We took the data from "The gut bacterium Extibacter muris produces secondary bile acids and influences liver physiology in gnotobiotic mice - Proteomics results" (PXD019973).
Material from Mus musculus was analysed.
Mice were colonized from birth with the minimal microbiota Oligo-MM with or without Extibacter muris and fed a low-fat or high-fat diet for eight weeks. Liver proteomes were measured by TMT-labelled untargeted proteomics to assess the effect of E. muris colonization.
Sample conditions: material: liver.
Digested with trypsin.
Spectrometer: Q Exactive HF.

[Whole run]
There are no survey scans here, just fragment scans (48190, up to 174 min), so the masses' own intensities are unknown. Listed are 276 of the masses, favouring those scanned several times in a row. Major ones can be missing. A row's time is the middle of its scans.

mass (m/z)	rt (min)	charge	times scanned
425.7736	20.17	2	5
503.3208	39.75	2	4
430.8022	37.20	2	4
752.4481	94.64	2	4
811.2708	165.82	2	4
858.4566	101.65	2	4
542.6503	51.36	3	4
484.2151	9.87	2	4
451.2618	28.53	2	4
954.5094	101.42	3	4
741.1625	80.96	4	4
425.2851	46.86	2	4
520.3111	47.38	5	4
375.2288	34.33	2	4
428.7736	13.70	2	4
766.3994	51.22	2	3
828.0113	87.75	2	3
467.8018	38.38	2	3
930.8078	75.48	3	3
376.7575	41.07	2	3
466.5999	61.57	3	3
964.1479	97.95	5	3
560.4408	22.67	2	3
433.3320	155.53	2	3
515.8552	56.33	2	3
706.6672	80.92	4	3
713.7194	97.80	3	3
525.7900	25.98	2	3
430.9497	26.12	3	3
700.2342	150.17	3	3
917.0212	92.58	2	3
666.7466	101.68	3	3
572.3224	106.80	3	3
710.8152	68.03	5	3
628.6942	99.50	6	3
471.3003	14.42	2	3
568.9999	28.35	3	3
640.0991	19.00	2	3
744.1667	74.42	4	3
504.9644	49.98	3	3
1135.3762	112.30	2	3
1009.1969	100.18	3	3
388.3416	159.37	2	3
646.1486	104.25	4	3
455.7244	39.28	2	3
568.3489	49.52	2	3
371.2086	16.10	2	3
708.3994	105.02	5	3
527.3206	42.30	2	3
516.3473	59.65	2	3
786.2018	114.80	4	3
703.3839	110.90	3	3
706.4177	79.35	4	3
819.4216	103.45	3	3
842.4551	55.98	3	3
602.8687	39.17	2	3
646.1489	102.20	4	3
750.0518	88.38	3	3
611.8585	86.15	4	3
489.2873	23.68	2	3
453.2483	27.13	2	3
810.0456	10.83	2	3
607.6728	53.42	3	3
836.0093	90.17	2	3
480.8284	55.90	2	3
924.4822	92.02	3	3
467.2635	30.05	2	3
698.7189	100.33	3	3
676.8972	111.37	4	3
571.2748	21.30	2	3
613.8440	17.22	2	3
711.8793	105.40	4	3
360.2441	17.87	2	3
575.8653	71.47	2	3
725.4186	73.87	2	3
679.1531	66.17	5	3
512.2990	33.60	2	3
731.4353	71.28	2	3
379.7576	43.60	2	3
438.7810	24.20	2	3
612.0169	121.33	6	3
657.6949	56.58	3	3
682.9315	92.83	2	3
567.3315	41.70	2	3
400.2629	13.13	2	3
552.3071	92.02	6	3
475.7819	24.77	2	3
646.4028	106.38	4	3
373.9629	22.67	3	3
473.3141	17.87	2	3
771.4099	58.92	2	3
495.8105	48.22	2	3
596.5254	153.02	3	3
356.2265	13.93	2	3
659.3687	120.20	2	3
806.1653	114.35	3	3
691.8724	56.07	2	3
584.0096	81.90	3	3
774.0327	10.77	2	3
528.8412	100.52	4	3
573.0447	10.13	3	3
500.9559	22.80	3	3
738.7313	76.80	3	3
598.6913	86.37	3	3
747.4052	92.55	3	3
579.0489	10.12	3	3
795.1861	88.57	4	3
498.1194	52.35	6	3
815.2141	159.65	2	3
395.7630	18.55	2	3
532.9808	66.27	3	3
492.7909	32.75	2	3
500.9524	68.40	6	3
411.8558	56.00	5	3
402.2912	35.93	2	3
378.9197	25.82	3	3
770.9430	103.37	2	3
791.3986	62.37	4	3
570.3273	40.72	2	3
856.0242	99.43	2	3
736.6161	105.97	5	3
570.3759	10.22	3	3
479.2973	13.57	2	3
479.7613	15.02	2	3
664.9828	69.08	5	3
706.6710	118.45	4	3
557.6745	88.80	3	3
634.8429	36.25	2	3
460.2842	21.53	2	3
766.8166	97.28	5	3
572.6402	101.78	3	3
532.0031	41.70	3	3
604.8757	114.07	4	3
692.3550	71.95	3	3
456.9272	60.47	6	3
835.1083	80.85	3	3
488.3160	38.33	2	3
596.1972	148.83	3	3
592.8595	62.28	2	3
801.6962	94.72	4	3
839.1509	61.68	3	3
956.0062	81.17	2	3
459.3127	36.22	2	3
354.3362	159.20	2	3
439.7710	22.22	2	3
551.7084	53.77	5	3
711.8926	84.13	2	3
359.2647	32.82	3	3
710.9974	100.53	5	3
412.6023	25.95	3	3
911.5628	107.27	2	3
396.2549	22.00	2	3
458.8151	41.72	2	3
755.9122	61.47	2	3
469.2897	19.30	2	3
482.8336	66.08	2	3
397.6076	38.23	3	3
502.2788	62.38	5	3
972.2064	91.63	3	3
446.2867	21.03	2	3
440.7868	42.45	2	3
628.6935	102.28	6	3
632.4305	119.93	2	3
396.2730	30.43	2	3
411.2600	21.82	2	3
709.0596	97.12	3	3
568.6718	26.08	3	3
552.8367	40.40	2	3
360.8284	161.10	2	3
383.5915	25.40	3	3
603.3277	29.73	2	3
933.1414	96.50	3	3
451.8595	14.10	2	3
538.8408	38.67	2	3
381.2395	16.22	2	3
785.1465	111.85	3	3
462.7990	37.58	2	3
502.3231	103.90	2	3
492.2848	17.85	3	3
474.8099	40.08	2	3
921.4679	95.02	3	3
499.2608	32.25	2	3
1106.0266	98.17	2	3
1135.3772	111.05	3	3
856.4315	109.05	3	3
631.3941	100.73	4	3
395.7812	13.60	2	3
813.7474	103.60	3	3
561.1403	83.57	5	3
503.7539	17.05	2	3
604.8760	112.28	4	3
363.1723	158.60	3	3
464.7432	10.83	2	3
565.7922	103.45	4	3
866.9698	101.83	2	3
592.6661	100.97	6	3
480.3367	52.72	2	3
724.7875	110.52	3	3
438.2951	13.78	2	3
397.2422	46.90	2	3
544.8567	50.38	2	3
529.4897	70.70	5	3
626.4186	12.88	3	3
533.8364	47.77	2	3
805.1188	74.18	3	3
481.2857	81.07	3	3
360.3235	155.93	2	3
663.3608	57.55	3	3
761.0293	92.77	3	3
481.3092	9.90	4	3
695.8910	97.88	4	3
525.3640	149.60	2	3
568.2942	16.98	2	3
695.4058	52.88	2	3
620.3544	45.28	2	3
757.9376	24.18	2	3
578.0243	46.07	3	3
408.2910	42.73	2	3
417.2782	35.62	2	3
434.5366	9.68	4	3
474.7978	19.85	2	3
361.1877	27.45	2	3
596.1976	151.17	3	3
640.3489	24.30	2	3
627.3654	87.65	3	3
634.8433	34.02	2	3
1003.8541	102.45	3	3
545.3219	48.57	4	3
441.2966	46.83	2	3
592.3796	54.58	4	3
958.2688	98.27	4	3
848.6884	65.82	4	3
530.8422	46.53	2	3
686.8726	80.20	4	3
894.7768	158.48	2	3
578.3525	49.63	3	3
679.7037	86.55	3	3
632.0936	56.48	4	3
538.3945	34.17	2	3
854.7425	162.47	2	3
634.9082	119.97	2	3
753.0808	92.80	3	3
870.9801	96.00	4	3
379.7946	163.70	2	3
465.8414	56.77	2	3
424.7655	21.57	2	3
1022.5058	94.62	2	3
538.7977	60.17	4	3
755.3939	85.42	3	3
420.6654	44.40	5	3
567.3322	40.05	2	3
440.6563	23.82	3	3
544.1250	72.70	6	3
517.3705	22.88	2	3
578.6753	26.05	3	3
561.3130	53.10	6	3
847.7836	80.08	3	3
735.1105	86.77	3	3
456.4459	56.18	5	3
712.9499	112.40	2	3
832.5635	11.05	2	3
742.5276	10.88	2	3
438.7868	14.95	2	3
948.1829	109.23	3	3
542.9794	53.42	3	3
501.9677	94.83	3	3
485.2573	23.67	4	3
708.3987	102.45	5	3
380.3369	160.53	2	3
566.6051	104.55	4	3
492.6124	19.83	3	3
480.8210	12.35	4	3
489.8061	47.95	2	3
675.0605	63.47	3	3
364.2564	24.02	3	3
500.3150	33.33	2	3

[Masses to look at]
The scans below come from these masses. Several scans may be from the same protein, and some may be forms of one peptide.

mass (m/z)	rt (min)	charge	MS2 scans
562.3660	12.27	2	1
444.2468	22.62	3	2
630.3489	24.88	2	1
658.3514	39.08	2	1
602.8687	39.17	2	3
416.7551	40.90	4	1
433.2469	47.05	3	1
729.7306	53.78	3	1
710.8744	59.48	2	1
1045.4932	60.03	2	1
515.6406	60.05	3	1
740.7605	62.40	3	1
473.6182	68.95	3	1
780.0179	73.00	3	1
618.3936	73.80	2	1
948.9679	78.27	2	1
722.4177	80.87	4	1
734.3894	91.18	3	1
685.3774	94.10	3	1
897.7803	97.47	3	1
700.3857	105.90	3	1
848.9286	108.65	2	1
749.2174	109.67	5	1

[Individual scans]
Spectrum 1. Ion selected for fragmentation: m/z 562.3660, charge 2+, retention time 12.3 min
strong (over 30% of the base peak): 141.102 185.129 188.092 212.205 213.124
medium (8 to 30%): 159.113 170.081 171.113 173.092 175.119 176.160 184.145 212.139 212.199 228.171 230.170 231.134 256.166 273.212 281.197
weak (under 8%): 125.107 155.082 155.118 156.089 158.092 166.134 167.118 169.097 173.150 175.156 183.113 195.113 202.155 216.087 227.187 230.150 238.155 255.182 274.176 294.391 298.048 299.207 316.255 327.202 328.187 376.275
Best candidate: no reliable match

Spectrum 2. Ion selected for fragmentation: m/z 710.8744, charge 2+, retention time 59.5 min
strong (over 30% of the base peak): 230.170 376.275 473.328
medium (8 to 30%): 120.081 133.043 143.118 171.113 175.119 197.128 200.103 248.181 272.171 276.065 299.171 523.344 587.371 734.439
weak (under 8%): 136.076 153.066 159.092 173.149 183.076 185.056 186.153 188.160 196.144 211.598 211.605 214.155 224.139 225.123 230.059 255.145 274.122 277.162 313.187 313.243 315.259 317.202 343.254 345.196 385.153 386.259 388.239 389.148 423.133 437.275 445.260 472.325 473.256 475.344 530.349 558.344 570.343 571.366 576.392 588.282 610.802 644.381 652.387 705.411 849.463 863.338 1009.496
Best candidate: VAQLC(cam)DFNPK(tmt) (almost certain)
Source protein: Clathrin light chain B (Cltb, Q6IRU5)
Assignments:
ion	m/z
immonium F	120.081
immonium C(cam)	133.043
a2	143.118
b2	171.113
whole tag	230.170
b3	299.171
internal AQL	313.187
y1	376.275
internal LC(cam)D	389.148
internal C(cam)DF	423.133
y2	473.328
y3-NH3	570.343
y3	587.371
y4	734.439
y5	849.463
y6	1009.496

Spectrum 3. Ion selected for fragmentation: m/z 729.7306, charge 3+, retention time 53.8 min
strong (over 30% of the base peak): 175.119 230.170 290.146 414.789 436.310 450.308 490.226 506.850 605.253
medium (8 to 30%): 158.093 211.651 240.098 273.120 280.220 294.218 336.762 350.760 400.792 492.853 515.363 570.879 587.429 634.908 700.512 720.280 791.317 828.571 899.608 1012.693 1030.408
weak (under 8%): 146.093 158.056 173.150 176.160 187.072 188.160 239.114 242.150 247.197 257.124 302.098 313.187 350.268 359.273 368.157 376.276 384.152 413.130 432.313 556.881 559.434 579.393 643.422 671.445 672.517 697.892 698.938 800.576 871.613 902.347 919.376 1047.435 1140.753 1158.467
Best candidate: (tmt)-K(tmt)IQALQQQADDAEDR (almost certain)
Source protein: Tropomyosin alpha-4 chain (Tpm4, Q6IRU2)
Assignments:
ion	m/z
y1-NH3	158.093
y1	175.119
internal AD	187.072
whole tag	230.170
internal IQ	242.150
internal QQ	257.124
y2-NH3	273.120
y2	290.146
b1²⁺	294.218
internal ADD	302.098
internal IQA	313.187
b2²⁺	350.760
b3²⁺	414.789
b4²⁺	450.308
y4	490.226
b5²⁺	506.850
a1	559.434
b6²⁺	570.879
b1	587.429
y5	605.253
b7²⁺	634.908
a2	672.517
b8²⁺	698.938
b2	700.512
y6	720.280
y7	791.317
a3	800.576
b3	828.571
a4	871.613
b4	899.608
y8-NH3	902.347
y8	919.376
b5	1012.693
y9-NH3	1030.408
y9	1047.435
b6	1140.753
y10-NH3	1158.467

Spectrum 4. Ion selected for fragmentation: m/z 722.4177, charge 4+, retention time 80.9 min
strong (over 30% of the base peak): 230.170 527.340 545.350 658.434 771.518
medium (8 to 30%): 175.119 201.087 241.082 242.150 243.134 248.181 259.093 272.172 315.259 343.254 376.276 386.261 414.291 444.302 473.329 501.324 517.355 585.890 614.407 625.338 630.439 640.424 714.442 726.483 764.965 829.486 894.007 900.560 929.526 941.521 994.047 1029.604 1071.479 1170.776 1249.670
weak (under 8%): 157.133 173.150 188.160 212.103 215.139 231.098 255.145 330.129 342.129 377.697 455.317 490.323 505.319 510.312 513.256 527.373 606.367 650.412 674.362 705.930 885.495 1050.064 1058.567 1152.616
Best candidate: (tmt)-LTTIIEEAEETQESK(tmt)PK(tmt)PR (almost certain)
Source protein: Epiplakin (Eppk1, Q8R0W0)
Assignments:
ion	m/z
y1	175.119
internal EA	201.087
internal TI	215.139
whole tag	230.170
internal ET	231.098
internal EE-H2O	241.082
internal IE	243.134
y2-NH3	255.145
internal EE	259.093
y2	272.172
a1	315.259
internal EEA	330.129
b1	343.254
b2	444.302
internal K(tmt)P	455.317
y9³⁺	510.312
a3	517.355
b3-H2O	527.340
b3	545.350
y6²⁺	585.890
a4	630.439
b4-H2O	640.424
y7²⁺	650.412
b4	658.434
y8-NH3²⁺	705.930
y8²⁺	714.442
y4	726.483
y9²⁺	764.965
b5	771.518
y10²⁺	829.486
y11-NH3²⁺	885.495
y11²⁺	894.007
b6	900.560
y12²⁺	929.526
y13²⁺	994.047
b7	1029.604
y14-NH3²⁺	1050.064
y14²⁺	1058.567
y6	1170.776

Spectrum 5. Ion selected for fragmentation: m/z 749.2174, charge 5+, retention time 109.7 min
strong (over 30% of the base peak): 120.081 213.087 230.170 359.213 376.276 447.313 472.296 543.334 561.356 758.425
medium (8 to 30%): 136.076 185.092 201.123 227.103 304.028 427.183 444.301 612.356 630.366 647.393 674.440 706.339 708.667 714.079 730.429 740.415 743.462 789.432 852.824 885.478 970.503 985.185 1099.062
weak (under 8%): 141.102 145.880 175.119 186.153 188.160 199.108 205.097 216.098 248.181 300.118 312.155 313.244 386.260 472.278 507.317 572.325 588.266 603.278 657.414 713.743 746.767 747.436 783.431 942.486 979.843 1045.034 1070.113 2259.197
Best candidate: no reliable match

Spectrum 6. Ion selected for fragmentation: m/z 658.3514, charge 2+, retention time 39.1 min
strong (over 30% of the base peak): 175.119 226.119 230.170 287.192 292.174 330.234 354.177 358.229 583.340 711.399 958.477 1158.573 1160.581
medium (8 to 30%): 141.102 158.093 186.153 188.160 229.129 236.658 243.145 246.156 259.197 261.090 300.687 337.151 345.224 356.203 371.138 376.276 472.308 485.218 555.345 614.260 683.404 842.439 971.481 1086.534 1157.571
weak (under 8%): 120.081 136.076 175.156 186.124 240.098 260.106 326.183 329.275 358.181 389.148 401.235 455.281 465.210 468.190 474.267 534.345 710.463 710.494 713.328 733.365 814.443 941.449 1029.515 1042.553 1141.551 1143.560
Best candidate: (tmt)-GAPQQMEVAR (almost certain)
Source protein: Far upstream element (FUSE) binding protein 3 (Fubp3, Q3TIX6)
Assignments:
ion	m/z
y1-NH3	158.093
y1	175.119
internal PQ	226.119
y2-NH3	229.129
whole tag	230.170
y2	246.156
a1	259.197
internal QM	260.106
internal ME	261.090
b1	287.192
a2	330.234
y3	345.224
internal PQQ	354.177
y6-H2O²⁺	358.181
b2	358.229
internal QME-H2O	371.138
internal QME	389.148
b3	455.281
y4	474.267
internal PQQM	485.218
a4	555.345
b4	583.340
internal PQQME	614.260
a5	683.404
b5	711.399
internal PQQMEV	713.328
y6	733.365
a6	814.443
b6	842.439
y8-NH3	941.449
y8	958.477
b7	971.481
y9	1029.515

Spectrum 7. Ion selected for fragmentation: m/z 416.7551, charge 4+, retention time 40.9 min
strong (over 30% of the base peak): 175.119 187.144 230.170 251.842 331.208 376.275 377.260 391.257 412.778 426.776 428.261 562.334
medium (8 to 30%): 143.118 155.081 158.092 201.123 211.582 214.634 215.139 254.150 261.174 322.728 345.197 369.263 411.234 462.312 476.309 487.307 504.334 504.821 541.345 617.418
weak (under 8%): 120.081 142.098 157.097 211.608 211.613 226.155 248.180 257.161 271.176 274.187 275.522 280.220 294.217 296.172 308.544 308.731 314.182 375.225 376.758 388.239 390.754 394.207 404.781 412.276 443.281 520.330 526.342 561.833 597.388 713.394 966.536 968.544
Best candidate: (tmt)-K(tmt)GHAVGDIPGVR (almost certain)
Source protein: Small ribosomal subunit protein uS12 (Rps23, P62267)
Assignments:
ion	m/z
internal PG	155.081
internal VG	157.097
y1-NH3	158.092
y1	175.119
y4²⁺	214.634
whole tag	230.170
internal PGV	254.150
y2-NH3	257.161
b3³⁺	261.174
y5²⁺	271.176
y2	274.187
b1²⁺	294.217
y3-NH3	314.182
b2²⁺	322.728
y3	331.208
b7³⁺	375.225
b3²⁺	391.257
y4-NH3	411.234
b4²⁺	426.776
y4	428.261
b5²⁺	476.309
b6²⁺	504.821
y5	541.345
b7²⁺	562.334
y7	713.394

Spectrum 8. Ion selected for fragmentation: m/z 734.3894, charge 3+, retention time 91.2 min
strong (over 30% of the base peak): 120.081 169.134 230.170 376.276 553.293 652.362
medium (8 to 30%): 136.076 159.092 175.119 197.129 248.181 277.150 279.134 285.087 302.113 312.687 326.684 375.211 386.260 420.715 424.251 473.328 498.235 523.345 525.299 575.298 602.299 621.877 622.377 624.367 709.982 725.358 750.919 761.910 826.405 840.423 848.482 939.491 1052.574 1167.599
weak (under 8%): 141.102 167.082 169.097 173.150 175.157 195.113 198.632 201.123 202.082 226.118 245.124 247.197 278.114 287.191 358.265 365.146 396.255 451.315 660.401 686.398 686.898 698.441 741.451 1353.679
Best candidate: (tmt)-GHEVPVWDILTSNYVSR (almost certain)
Source protein: Epiplakin (Eppk1, Q8R0W0)
Assignments:
ion	m/z
immonium Y	136.076
immonium W	159.092
internal VP-CO	169.134
y1	175.119
internal VP	197.129
internal SN	202.082
whole tag	230.170
y2-NH3	245.124
b3²⁺	277.150
internal NY	278.114
b1	287.191
internal WD	302.113
b4²⁺	326.684
internal SNY	365.146
b5²⁺	375.211
a2	396.255
b2	424.251
internal PVWD	498.235
a3	525.299
b3	553.293
b8²⁺	575.298
a4	624.367
b4	652.362
y6	725.358
y7	826.405
b6	848.482
y8	939.491
y9	1052.574
y10	1167.599
y11	1353.679

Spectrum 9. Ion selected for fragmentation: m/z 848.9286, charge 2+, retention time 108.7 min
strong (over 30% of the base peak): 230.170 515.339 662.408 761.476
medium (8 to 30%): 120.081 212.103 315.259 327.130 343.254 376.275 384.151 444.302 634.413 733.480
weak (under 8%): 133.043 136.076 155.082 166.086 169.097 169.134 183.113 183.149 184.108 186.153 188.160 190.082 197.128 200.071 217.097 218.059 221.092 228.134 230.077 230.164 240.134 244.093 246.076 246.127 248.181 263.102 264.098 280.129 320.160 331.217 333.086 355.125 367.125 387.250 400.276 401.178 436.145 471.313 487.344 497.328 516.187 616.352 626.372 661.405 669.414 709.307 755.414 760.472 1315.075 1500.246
Best candidate: (tmt)-ITAFVPNDGC(cam)LNF (almost certain)
Source protein: Small ribosomal subunit protein uS12 (Rps23, P62267)
Assignments:
ion	m/z
immonium F	120.081
immonium C(cam)	133.043
y1	166.086
internal VP-CO	169.134
internal PN-CO	184.108
internal VP	197.128
internal PN	212.103
internal GC(cam)	218.059
internal LN	228.134
internal ND	230.077
whole tag	230.170
y2-NH3	263.102
y2	280.129
a1	315.259
internal TAF	320.160
internal PND	327.130
internal DGC(cam)	333.086
b1	343.254
internal PNDG	384.151
b2	444.302
a3	487.344
b3-H2O	497.328
b3	515.339
a4	634.413
b4	662.408
a5	733.480
b5	761.476

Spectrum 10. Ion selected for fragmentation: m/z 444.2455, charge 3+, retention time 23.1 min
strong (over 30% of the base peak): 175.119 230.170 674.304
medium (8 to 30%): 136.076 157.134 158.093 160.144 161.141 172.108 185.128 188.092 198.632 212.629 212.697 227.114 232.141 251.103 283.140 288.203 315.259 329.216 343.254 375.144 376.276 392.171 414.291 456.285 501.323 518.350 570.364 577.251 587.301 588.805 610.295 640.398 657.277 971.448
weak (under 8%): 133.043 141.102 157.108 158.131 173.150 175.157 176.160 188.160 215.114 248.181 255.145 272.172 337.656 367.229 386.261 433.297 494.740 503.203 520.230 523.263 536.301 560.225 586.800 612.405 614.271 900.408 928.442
Best candidate: (tmt)-IASRPGQC(cam)GR (almost certain)
Source protein: Small ribosomal subunit protein eS8 (Rps8, P62242)
Assignments:
ion	m/z
immonium C(cam)	133.043
y1-H2O	157.108
y1-NH3	158.093
y1	175.119
y2-NH3	215.114
whole tag	230.170
y2	232.141
internal PGQ	283.140
a1	315.259
b4²⁺	329.216
y6²⁺	337.656
b1	343.254
y3-NH3	375.144
y3	392.171
b2	414.291
y9²⁺	494.740
b3	501.323
y4-NH3	503.203
y4	520.230
y5-NH3	560.225
y5	577.251
b4-NH3	640.398
y6-NH3	657.277
y6	674.304
y8-NH3	900.408
y9-NH3	971.448

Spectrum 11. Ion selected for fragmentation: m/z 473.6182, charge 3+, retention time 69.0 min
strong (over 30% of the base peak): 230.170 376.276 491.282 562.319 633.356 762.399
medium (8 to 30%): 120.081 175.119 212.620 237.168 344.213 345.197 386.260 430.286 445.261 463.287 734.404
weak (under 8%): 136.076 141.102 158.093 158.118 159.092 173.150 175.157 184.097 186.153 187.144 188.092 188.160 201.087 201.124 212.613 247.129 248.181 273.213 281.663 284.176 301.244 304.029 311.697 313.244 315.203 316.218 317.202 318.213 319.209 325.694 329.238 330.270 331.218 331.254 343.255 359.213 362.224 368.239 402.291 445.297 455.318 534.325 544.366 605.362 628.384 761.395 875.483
Best candidate: (tmt)-NFAAELAPK(tmt) (almost certain)
Source protein: Dehydrogenase/reductase SDR family member 4 (Dhrs4, Q99LB2)
Assignments:
ion	m/z
immonium F	120.081
internal AE	201.087
whole tag	230.170
y2²⁺	237.168
a1	316.218
b1	344.213
y1	376.276
y2-H2O	455.318
a2	463.287
b2	491.282
a3	534.325
y3	544.366
b3	562.319
a4	605.362
b4	633.356
a5	734.404
b5	762.399
b6	875.483

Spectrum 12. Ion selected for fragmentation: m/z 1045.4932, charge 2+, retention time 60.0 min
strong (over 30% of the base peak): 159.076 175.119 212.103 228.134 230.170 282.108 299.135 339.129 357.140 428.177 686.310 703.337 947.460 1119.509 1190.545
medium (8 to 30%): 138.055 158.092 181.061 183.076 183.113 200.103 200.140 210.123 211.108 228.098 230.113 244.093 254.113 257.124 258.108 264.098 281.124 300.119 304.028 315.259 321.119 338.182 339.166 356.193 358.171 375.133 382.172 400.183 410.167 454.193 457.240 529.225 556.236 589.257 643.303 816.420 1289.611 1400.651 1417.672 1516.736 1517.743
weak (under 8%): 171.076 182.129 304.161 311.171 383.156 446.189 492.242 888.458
Best candidate: unknown

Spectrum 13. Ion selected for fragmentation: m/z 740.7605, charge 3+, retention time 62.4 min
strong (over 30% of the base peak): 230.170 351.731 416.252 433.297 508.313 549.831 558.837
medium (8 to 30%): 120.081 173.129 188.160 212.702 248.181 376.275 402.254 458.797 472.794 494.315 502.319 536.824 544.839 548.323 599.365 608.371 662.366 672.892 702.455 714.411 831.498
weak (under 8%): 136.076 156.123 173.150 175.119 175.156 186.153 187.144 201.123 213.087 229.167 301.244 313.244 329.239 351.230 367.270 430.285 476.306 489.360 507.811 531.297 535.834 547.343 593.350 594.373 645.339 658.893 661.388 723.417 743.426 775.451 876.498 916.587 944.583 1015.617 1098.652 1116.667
Best candidate: (tmt)-K(tmt)DEIATVETINN(deam)GK(tmt) (almost certain)
Source protein: 4-trimethylaminobutyraldehyde dehydrogenase (Aldh9a1, Q9JLJ2)
Assignments:
ion	m/z
internal TV-CO	173.129
internal TV	201.123
whole tag	230.170
b2²⁺	351.731
y1	376.275
b3²⁺	416.252
y2	433.297
b4²⁺	472.794
b5²⁺	508.313
y3-NH3	531.297
y3	548.323
b6-H2O²⁺	549.831
b6²⁺	558.837
b7-H2O²⁺	599.365
b7²⁺	608.371
y4-NH3	645.339
y4	662.366
b8²⁺	672.892
b2	702.455
b9-H2O²⁺	714.411
b9²⁺	723.417
y5	775.451
b3	831.498
y6	876.498
a4	916.587
b4	944.583
b5	1015.617
b6-H2O	1098.652
b6	1116.667

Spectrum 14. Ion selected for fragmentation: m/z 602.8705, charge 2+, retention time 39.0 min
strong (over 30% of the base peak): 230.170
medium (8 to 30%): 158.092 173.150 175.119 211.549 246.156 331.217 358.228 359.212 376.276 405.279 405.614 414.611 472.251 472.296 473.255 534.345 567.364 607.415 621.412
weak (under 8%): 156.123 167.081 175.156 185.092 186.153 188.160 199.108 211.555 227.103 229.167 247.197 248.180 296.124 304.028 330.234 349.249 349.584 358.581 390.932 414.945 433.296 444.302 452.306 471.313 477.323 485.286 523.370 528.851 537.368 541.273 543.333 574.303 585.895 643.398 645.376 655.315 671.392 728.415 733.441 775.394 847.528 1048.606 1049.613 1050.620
Best candidate: (tmt)-ELAQGTK(tmt) (almost certain)
Source protein: Epiplakin (Eppk1, Q8R0W0)
Assignments:
ion	m/z
whole tag	230.170
a1	331.217
b1	359.212
y1	376.276
a2	444.302
b2	472.296
y2	477.323
y3	534.345
b3	543.333
a4	643.398
y4-NH3	645.376
b4	671.392
b5	728.415
y5	733.441

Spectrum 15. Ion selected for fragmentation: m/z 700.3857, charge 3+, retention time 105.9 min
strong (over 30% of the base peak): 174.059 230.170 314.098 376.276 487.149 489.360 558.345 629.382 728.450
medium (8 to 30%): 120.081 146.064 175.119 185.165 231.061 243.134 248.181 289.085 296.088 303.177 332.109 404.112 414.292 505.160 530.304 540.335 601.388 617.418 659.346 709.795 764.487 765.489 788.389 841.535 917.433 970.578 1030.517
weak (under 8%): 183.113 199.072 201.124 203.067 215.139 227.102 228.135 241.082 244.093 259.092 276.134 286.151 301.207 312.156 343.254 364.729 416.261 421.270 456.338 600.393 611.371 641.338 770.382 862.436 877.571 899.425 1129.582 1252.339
Best candidate: (tmt)-AIGSAVLEVIEEENLQR (highly likely)
Source protein: Alanine--glyoxylate aminotransferase 2, mitochondrial (Agxt2, Q3UEG6)
Assignments:
ion	m/z
y1	175.119
internal LE-CO	215.139
internal NL	228.135
whole tag	230.170
internal EE-H2O	241.082
internal LE	243.134
internal EN	244.093
internal EE	259.092
y2-NH3	286.151
b1	301.207
y2	303.177
b2	414.292
y3	416.261
y4	530.304
b4-H2O	540.335
b4	558.345
a5	601.388
b5-H2O	611.371
b5	629.382
y5-H2O	641.338
y5	659.346
b6	728.450
y6-H2O	770.382
y6	788.389
b7	841.535
y7-H2O	899.425
y7	917.433
b8	970.578
y8	1030.517
y9	1129.582

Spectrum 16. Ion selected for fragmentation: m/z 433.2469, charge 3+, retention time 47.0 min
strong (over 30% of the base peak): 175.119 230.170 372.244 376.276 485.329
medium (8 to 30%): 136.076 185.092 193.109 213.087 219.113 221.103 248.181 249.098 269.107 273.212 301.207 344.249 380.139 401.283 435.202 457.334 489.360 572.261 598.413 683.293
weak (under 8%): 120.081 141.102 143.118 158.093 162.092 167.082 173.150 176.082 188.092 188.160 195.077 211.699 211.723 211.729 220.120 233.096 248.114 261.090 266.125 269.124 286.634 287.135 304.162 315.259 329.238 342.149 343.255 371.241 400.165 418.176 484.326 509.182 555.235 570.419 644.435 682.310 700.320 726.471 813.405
Best candidate: (tmt)-AALIQHMER (almost certain)
Source protein: Alanine--glyoxylate aminotransferase 2, mitochondrial (Agxt2, Q3UEG6)
Assignments:
ion	m/z
y1-NH3	158.093
y1	175.119
whole tag	230.170
internal ME-CO	233.096
internal ME	261.090
internal QH	266.125
internal HM	269.107
a1	273.212
y4²⁺	286.634
y2-NH3	287.135
b1	301.207
y2	304.162
y5-NH3²⁺	342.149
a2	344.249
b2	372.244
y3-NH3	418.176
y3	435.202
a3	457.334
b3	485.329
y4-NH3	555.235
a4	570.419
y4	572.261
b4	598.413
y5-H2O	682.310
y5-NH3	683.293
y5	700.320
b5	726.471
y6	813.405

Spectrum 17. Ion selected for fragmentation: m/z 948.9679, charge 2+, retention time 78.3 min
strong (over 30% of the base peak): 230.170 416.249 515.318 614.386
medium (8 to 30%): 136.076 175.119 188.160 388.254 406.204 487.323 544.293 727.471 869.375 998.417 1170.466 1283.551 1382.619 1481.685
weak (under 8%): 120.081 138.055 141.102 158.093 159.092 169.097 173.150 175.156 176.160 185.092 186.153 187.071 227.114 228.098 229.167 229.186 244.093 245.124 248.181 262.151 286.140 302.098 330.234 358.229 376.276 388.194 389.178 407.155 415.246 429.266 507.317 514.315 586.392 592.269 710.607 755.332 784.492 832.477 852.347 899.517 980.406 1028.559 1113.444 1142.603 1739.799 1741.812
Best candidate: (tmt)-WVVIGDENYGEGSSR (almost certain)
Source protein: Aconitate hydratase, mitochondrial (Aco2, Q99KI0)
Assignments:
ion	m/z
immonium Y	136.076
y1-NH3	158.093
immonium W	159.092
y1	175.119
internal GE	187.071
whole tag	230.170
internal EN	244.093
y2-NH3	245.124
y2	262.151
internal IGD	286.140
internal GDE	302.098
y4-H2O	388.194
a1	388.254
y4-NH3	389.178
y4	406.204
internal ENY	407.155
b1	416.249
a2	487.323
b2	515.318
a3	586.392
y6	592.269
b3	614.386
b4	727.471
y7	755.332
b5	784.492
y8-NH3	852.347
y8	869.375
b6	899.517
y9-H2O	980.406
y9	998.417
b7	1028.559
y10	1113.444
b8	1142.603
y11	1170.466
y12	1283.551
y13	1382.619
y14	1481.685

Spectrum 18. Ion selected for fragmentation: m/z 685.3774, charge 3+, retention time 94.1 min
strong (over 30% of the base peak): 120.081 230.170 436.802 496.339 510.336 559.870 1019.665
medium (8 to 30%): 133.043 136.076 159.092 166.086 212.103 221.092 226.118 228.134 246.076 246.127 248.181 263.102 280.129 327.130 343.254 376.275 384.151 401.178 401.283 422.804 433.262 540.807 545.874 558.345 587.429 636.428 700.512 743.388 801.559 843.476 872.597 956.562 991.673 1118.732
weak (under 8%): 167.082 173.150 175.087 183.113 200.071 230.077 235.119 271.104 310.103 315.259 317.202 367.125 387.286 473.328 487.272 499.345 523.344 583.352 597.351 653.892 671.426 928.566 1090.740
Relative to scan 9, the neutral mass is about 357.27 Da heavier. Recurring here: that scan's y1 and y2. Moved by the same mass: that scan's b1 to 700.512 (b2 here), b2 to 801.559 (b3 here), b3 to 872.597 (b4 here), b4 to 1019.665 (b5 here), b5 to 1118.732 (b6 here).
Best candidate: (tmt)-K(tmt)ITAFVPNDGC(cam)LNF (almost certain)
Source protein: Small ribosomal subunit protein uS12 (Rps23, P62267)
Assignments:
ion	m/z
immonium F	120.081
immonium C(cam)	133.043
y1	166.086
internal PN	212.103
internal LN	228.134
internal ND	230.077
whole tag	230.170
y2-NH3	263.102
y2	280.129
internal PND	327.130
internal PNDG	384.151
b3²⁺	401.283
b4²⁺	436.802
b5²⁺	510.336
b6²⁺	559.870
b1	587.429
b2	700.512
b3	801.559
b4	872.597
a5	991.673
b5	1019.665
a6	1090.740
b6	1118.732

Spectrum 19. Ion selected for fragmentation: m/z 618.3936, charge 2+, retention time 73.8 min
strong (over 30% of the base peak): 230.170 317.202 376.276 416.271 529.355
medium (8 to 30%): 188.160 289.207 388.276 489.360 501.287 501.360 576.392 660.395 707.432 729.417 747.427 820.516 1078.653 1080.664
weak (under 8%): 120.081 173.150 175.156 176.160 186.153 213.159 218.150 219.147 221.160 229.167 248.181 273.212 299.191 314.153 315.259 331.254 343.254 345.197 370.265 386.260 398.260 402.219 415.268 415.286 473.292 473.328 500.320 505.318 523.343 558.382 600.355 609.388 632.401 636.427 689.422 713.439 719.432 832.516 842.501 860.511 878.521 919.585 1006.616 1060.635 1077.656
Best candidate: (tmt)-SVLMSLK(tmt) (almost certain)
Source protein: Clathrin light chain B (Cltb, Q6IRU5)
Assignments:
ion	m/z
internal VL	213.159
whole tag	230.170
a1	289.207
b1	317.202
y1	376.276
a2	388.276
b2-H2O	398.260
b2	416.271
y2	489.360
a3	501.360
b3	529.355
y3-H2O	558.382
y3	576.392
p-H2O²⁺	609.388
a4	632.401
b4	660.395
y4-H2O	689.422
y4	707.432
a5	719.432
b5-H2O	729.417
b5	747.427
y5	820.516
a6	832.516
b6-H2O	842.501
b6	860.511
y6	919.585

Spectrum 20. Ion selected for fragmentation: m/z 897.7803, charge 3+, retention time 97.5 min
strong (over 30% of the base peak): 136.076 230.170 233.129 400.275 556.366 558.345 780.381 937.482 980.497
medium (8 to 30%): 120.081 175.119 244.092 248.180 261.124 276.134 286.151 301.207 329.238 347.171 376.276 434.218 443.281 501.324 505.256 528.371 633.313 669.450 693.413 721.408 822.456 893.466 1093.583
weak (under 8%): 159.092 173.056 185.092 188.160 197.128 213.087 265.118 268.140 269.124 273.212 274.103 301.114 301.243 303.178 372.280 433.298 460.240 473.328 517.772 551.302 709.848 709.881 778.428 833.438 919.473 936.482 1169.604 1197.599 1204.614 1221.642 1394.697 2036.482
Best candidate: (tmt)-AVTGYTDPYTGDQISLFQAMQR (almost certain)
Source protein: Epiplakin (Eppk1, Q8R0W0)
Assignments:
ion	m/z
immonium F	120.081
immonium Y	136.076
internal GD	173.056
y1	175.119
internal DP-CO	185.092
internal DP	213.087
whole tag	230.170
internal PY-CO	233.129
internal DQ	244.092
internal PY	261.124
internal YT	265.118
a1	273.212
internal TGD	274.103
internal FQ	276.134
y2-NH3	286.151
internal GDQ	301.114
b1	301.207
y2	303.178
internal FQA	347.171
a2	372.280
b2	400.275
y3	434.218
a3	473.328
b3	501.324
y4	505.256
b4	558.345
y5	633.313
a5	693.413
b5	721.408
y6	780.381
b6	822.456
y7	893.466
b7-H2O	919.473
b7	937.482
y8	980.497
y9	1093.583
a9	1169.604
b9	1197.599
y10-NH3	1204.614
y10	1221.642

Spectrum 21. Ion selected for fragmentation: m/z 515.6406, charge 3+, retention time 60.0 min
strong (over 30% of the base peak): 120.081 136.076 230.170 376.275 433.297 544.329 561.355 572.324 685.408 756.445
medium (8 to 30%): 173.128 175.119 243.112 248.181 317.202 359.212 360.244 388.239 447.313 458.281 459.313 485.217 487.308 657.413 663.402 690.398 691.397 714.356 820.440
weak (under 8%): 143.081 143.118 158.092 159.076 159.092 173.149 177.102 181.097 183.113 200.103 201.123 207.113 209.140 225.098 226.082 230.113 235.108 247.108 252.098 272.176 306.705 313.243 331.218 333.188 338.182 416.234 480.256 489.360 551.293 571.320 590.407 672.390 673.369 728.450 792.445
Best candidate: (tmt)-EVNLAVENAK(tmt) (almost certain)
Source protein: 4-trimethylaminobutyraldehyde dehydrogenase (Aldh9a1, Q9JLJ2)
Assignments:
ion	m/z
whole tag	230.170
a1	331.218
b1	359.212
y1	376.275
y2	447.313
b2	458.281
y3	561.355
b3	572.324
a4	657.413
y4-H2O	672.390
y4-NH3	673.369
b4	685.408
y4	690.398
a5	728.450
b5	756.445

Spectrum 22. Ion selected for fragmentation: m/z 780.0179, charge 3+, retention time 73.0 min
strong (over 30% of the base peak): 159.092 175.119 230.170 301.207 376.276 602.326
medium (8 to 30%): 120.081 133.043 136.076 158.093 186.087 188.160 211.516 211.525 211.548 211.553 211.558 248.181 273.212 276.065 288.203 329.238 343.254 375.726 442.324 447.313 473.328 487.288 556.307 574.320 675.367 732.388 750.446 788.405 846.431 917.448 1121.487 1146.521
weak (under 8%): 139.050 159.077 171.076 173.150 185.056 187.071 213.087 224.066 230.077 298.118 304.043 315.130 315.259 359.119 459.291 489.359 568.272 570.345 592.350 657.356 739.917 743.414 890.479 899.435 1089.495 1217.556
Best candidate: (tmt)-AWSTGNC(cam)DAGGDEWGQEIR (almost certain)
Source protein: Serine/threonine-protein phosphatase CPPED1 (Cpped1, Q8BFS6)
Assignments:
ion	m/z
immonium C(cam)	133.043
y1-NH3	158.093
internal TG	159.077
immonium W	159.092
y1	175.119
internal GQ	186.087
internal DA	187.071
internal GGD	230.077
whole tag	230.170
a1	273.212
internal C(cam)D	276.065
y2	288.203
b1	301.207
internal GQE	315.130
internal GGDE	359.119
a2	459.291
b2	487.288
b3-H2O	556.307
b3	574.320
y5	602.326
b4-H2O	657.356
b4	675.367
b5	732.388
y6	788.405
b6	846.431
y7-H2O	899.435
y7	917.448
y9	1089.495
b8	1121.487
y10	1146.521
y11	1217.556

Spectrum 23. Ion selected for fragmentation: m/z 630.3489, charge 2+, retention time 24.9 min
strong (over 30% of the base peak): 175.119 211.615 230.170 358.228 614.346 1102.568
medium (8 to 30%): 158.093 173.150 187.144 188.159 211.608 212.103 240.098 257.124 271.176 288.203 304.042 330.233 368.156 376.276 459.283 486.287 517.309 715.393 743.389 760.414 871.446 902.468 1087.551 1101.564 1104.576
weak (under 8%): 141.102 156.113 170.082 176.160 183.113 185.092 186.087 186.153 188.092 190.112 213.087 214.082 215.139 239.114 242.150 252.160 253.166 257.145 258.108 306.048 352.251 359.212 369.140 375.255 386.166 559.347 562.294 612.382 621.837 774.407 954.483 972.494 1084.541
Best candidate: (tmt)-QQQEQTLR (almost certain)
Source protein: Epiplakin (Eppk1, Q8R0W0)
Assignments:
ion	m/z
y1-NH3	158.093
y1	175.119
whole tag	230.170
y2-NH3	271.176
y2	288.203
a1	330.233
b1	358.228
internal QQE-H2O	368.156
internal QQE	386.166
b2	486.287
y4	517.309
b3	614.346
p-NH3²⁺	621.837
a4	715.393
b4	743.389
y6	774.407
b5	871.446
y7	902.468
b6-H2O	954.483
b6	972.494

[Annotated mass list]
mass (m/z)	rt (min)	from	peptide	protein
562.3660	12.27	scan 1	unknown	-
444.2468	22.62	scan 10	(tmt)-IASRPGQC(cam)GR	Rps8
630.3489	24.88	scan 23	(tmt)-QQQEQTLR	Eppk1
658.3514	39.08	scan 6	(tmt)-GAPQQMEVAR	Fubp3
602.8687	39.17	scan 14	(tmt)-ELAQGTK(tmt)	Eppk1
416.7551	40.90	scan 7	(tmt)-K(tmt)GHAVGDIPGVR	Rps23
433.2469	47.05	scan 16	(tmt)-AALIQHMER	Agxt2
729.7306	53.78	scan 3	(tmt)-K(tmt)IQALQQQADDAEDR	Tpm4
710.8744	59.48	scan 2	VAQLC(cam)DFNPK(tmt)	Cltb
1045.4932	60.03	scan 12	unknown	-
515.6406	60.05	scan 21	(tmt)-EVNLAVENAK(tmt)	Aldh9a1
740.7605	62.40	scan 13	(tmt)-K(tmt)DEIATVETINN(deam)GK(tmt)	Aldh9a1
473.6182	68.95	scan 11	(tmt)-NFAAELAPK(tmt)	Dhrs4
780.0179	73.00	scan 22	(tmt)-AWSTGNC(cam)DAGGDEWGQEIR	Cpped1
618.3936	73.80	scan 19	(tmt)-SVLMSLK(tmt)	Cltb
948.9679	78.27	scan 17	(tmt)-WVVIGDENYGEGSSR	Aco2
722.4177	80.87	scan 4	(tmt)-LTTIIEEAEETQESK(tmt)PK(tmt)PR	Eppk1
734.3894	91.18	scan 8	(tmt)-GHEVPVWDILTSNYVSR	Eppk1
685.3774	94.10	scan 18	(tmt)-K(tmt)ITAFVPNDGC(cam)LNF	Rps23
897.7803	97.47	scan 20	(tmt)-AVTGYTDPYTGDQISLFQAMQR	Eppk1
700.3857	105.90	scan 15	(tmt)-AIGSAVLEVIEEENLQR	Agxt2
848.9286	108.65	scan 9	(tmt)-ITAFVPNDGC(cam)LNF	Rps23
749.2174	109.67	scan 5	unknown	-

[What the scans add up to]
- Scans 2 and 19: 2 peptides of Clathrin light chain B (Cltb, Q6IRU5). These scans cover residues 195-204 and 217-223 of its 229 residues.
- Scans 4, 8, 14, 20 and 23: 5 peptides of Epiplakin (Eppk1, Q8R0W0). These scans cover residues 2314-2335, 2531-2547, 2571-2589, 2621-2628 and 2722-2728 of its 6548 residues.
- Scans 7, 9 and 18: 3 peptides of Small ribosomal subunit protein uS12 (Rps23, P62267). These scans cover residues 80-93 and 108-119 of its 143 residues.
- Scans 13 and 21: 2 peptides of 4-trimethylaminobutyraldehyde dehydrogenase (Aldh9a1, Q9JLJ2). These scans cover residues 50-59 and 88-101 of its 494 residues.
- Scans 15 and 16: 2 peptides of Alanine--glyoxylate aminotransferase 2, mitochondrial (Agxt2, Q3UEG6). These scans cover residues 388-404 and 502-510 of its 513 residues.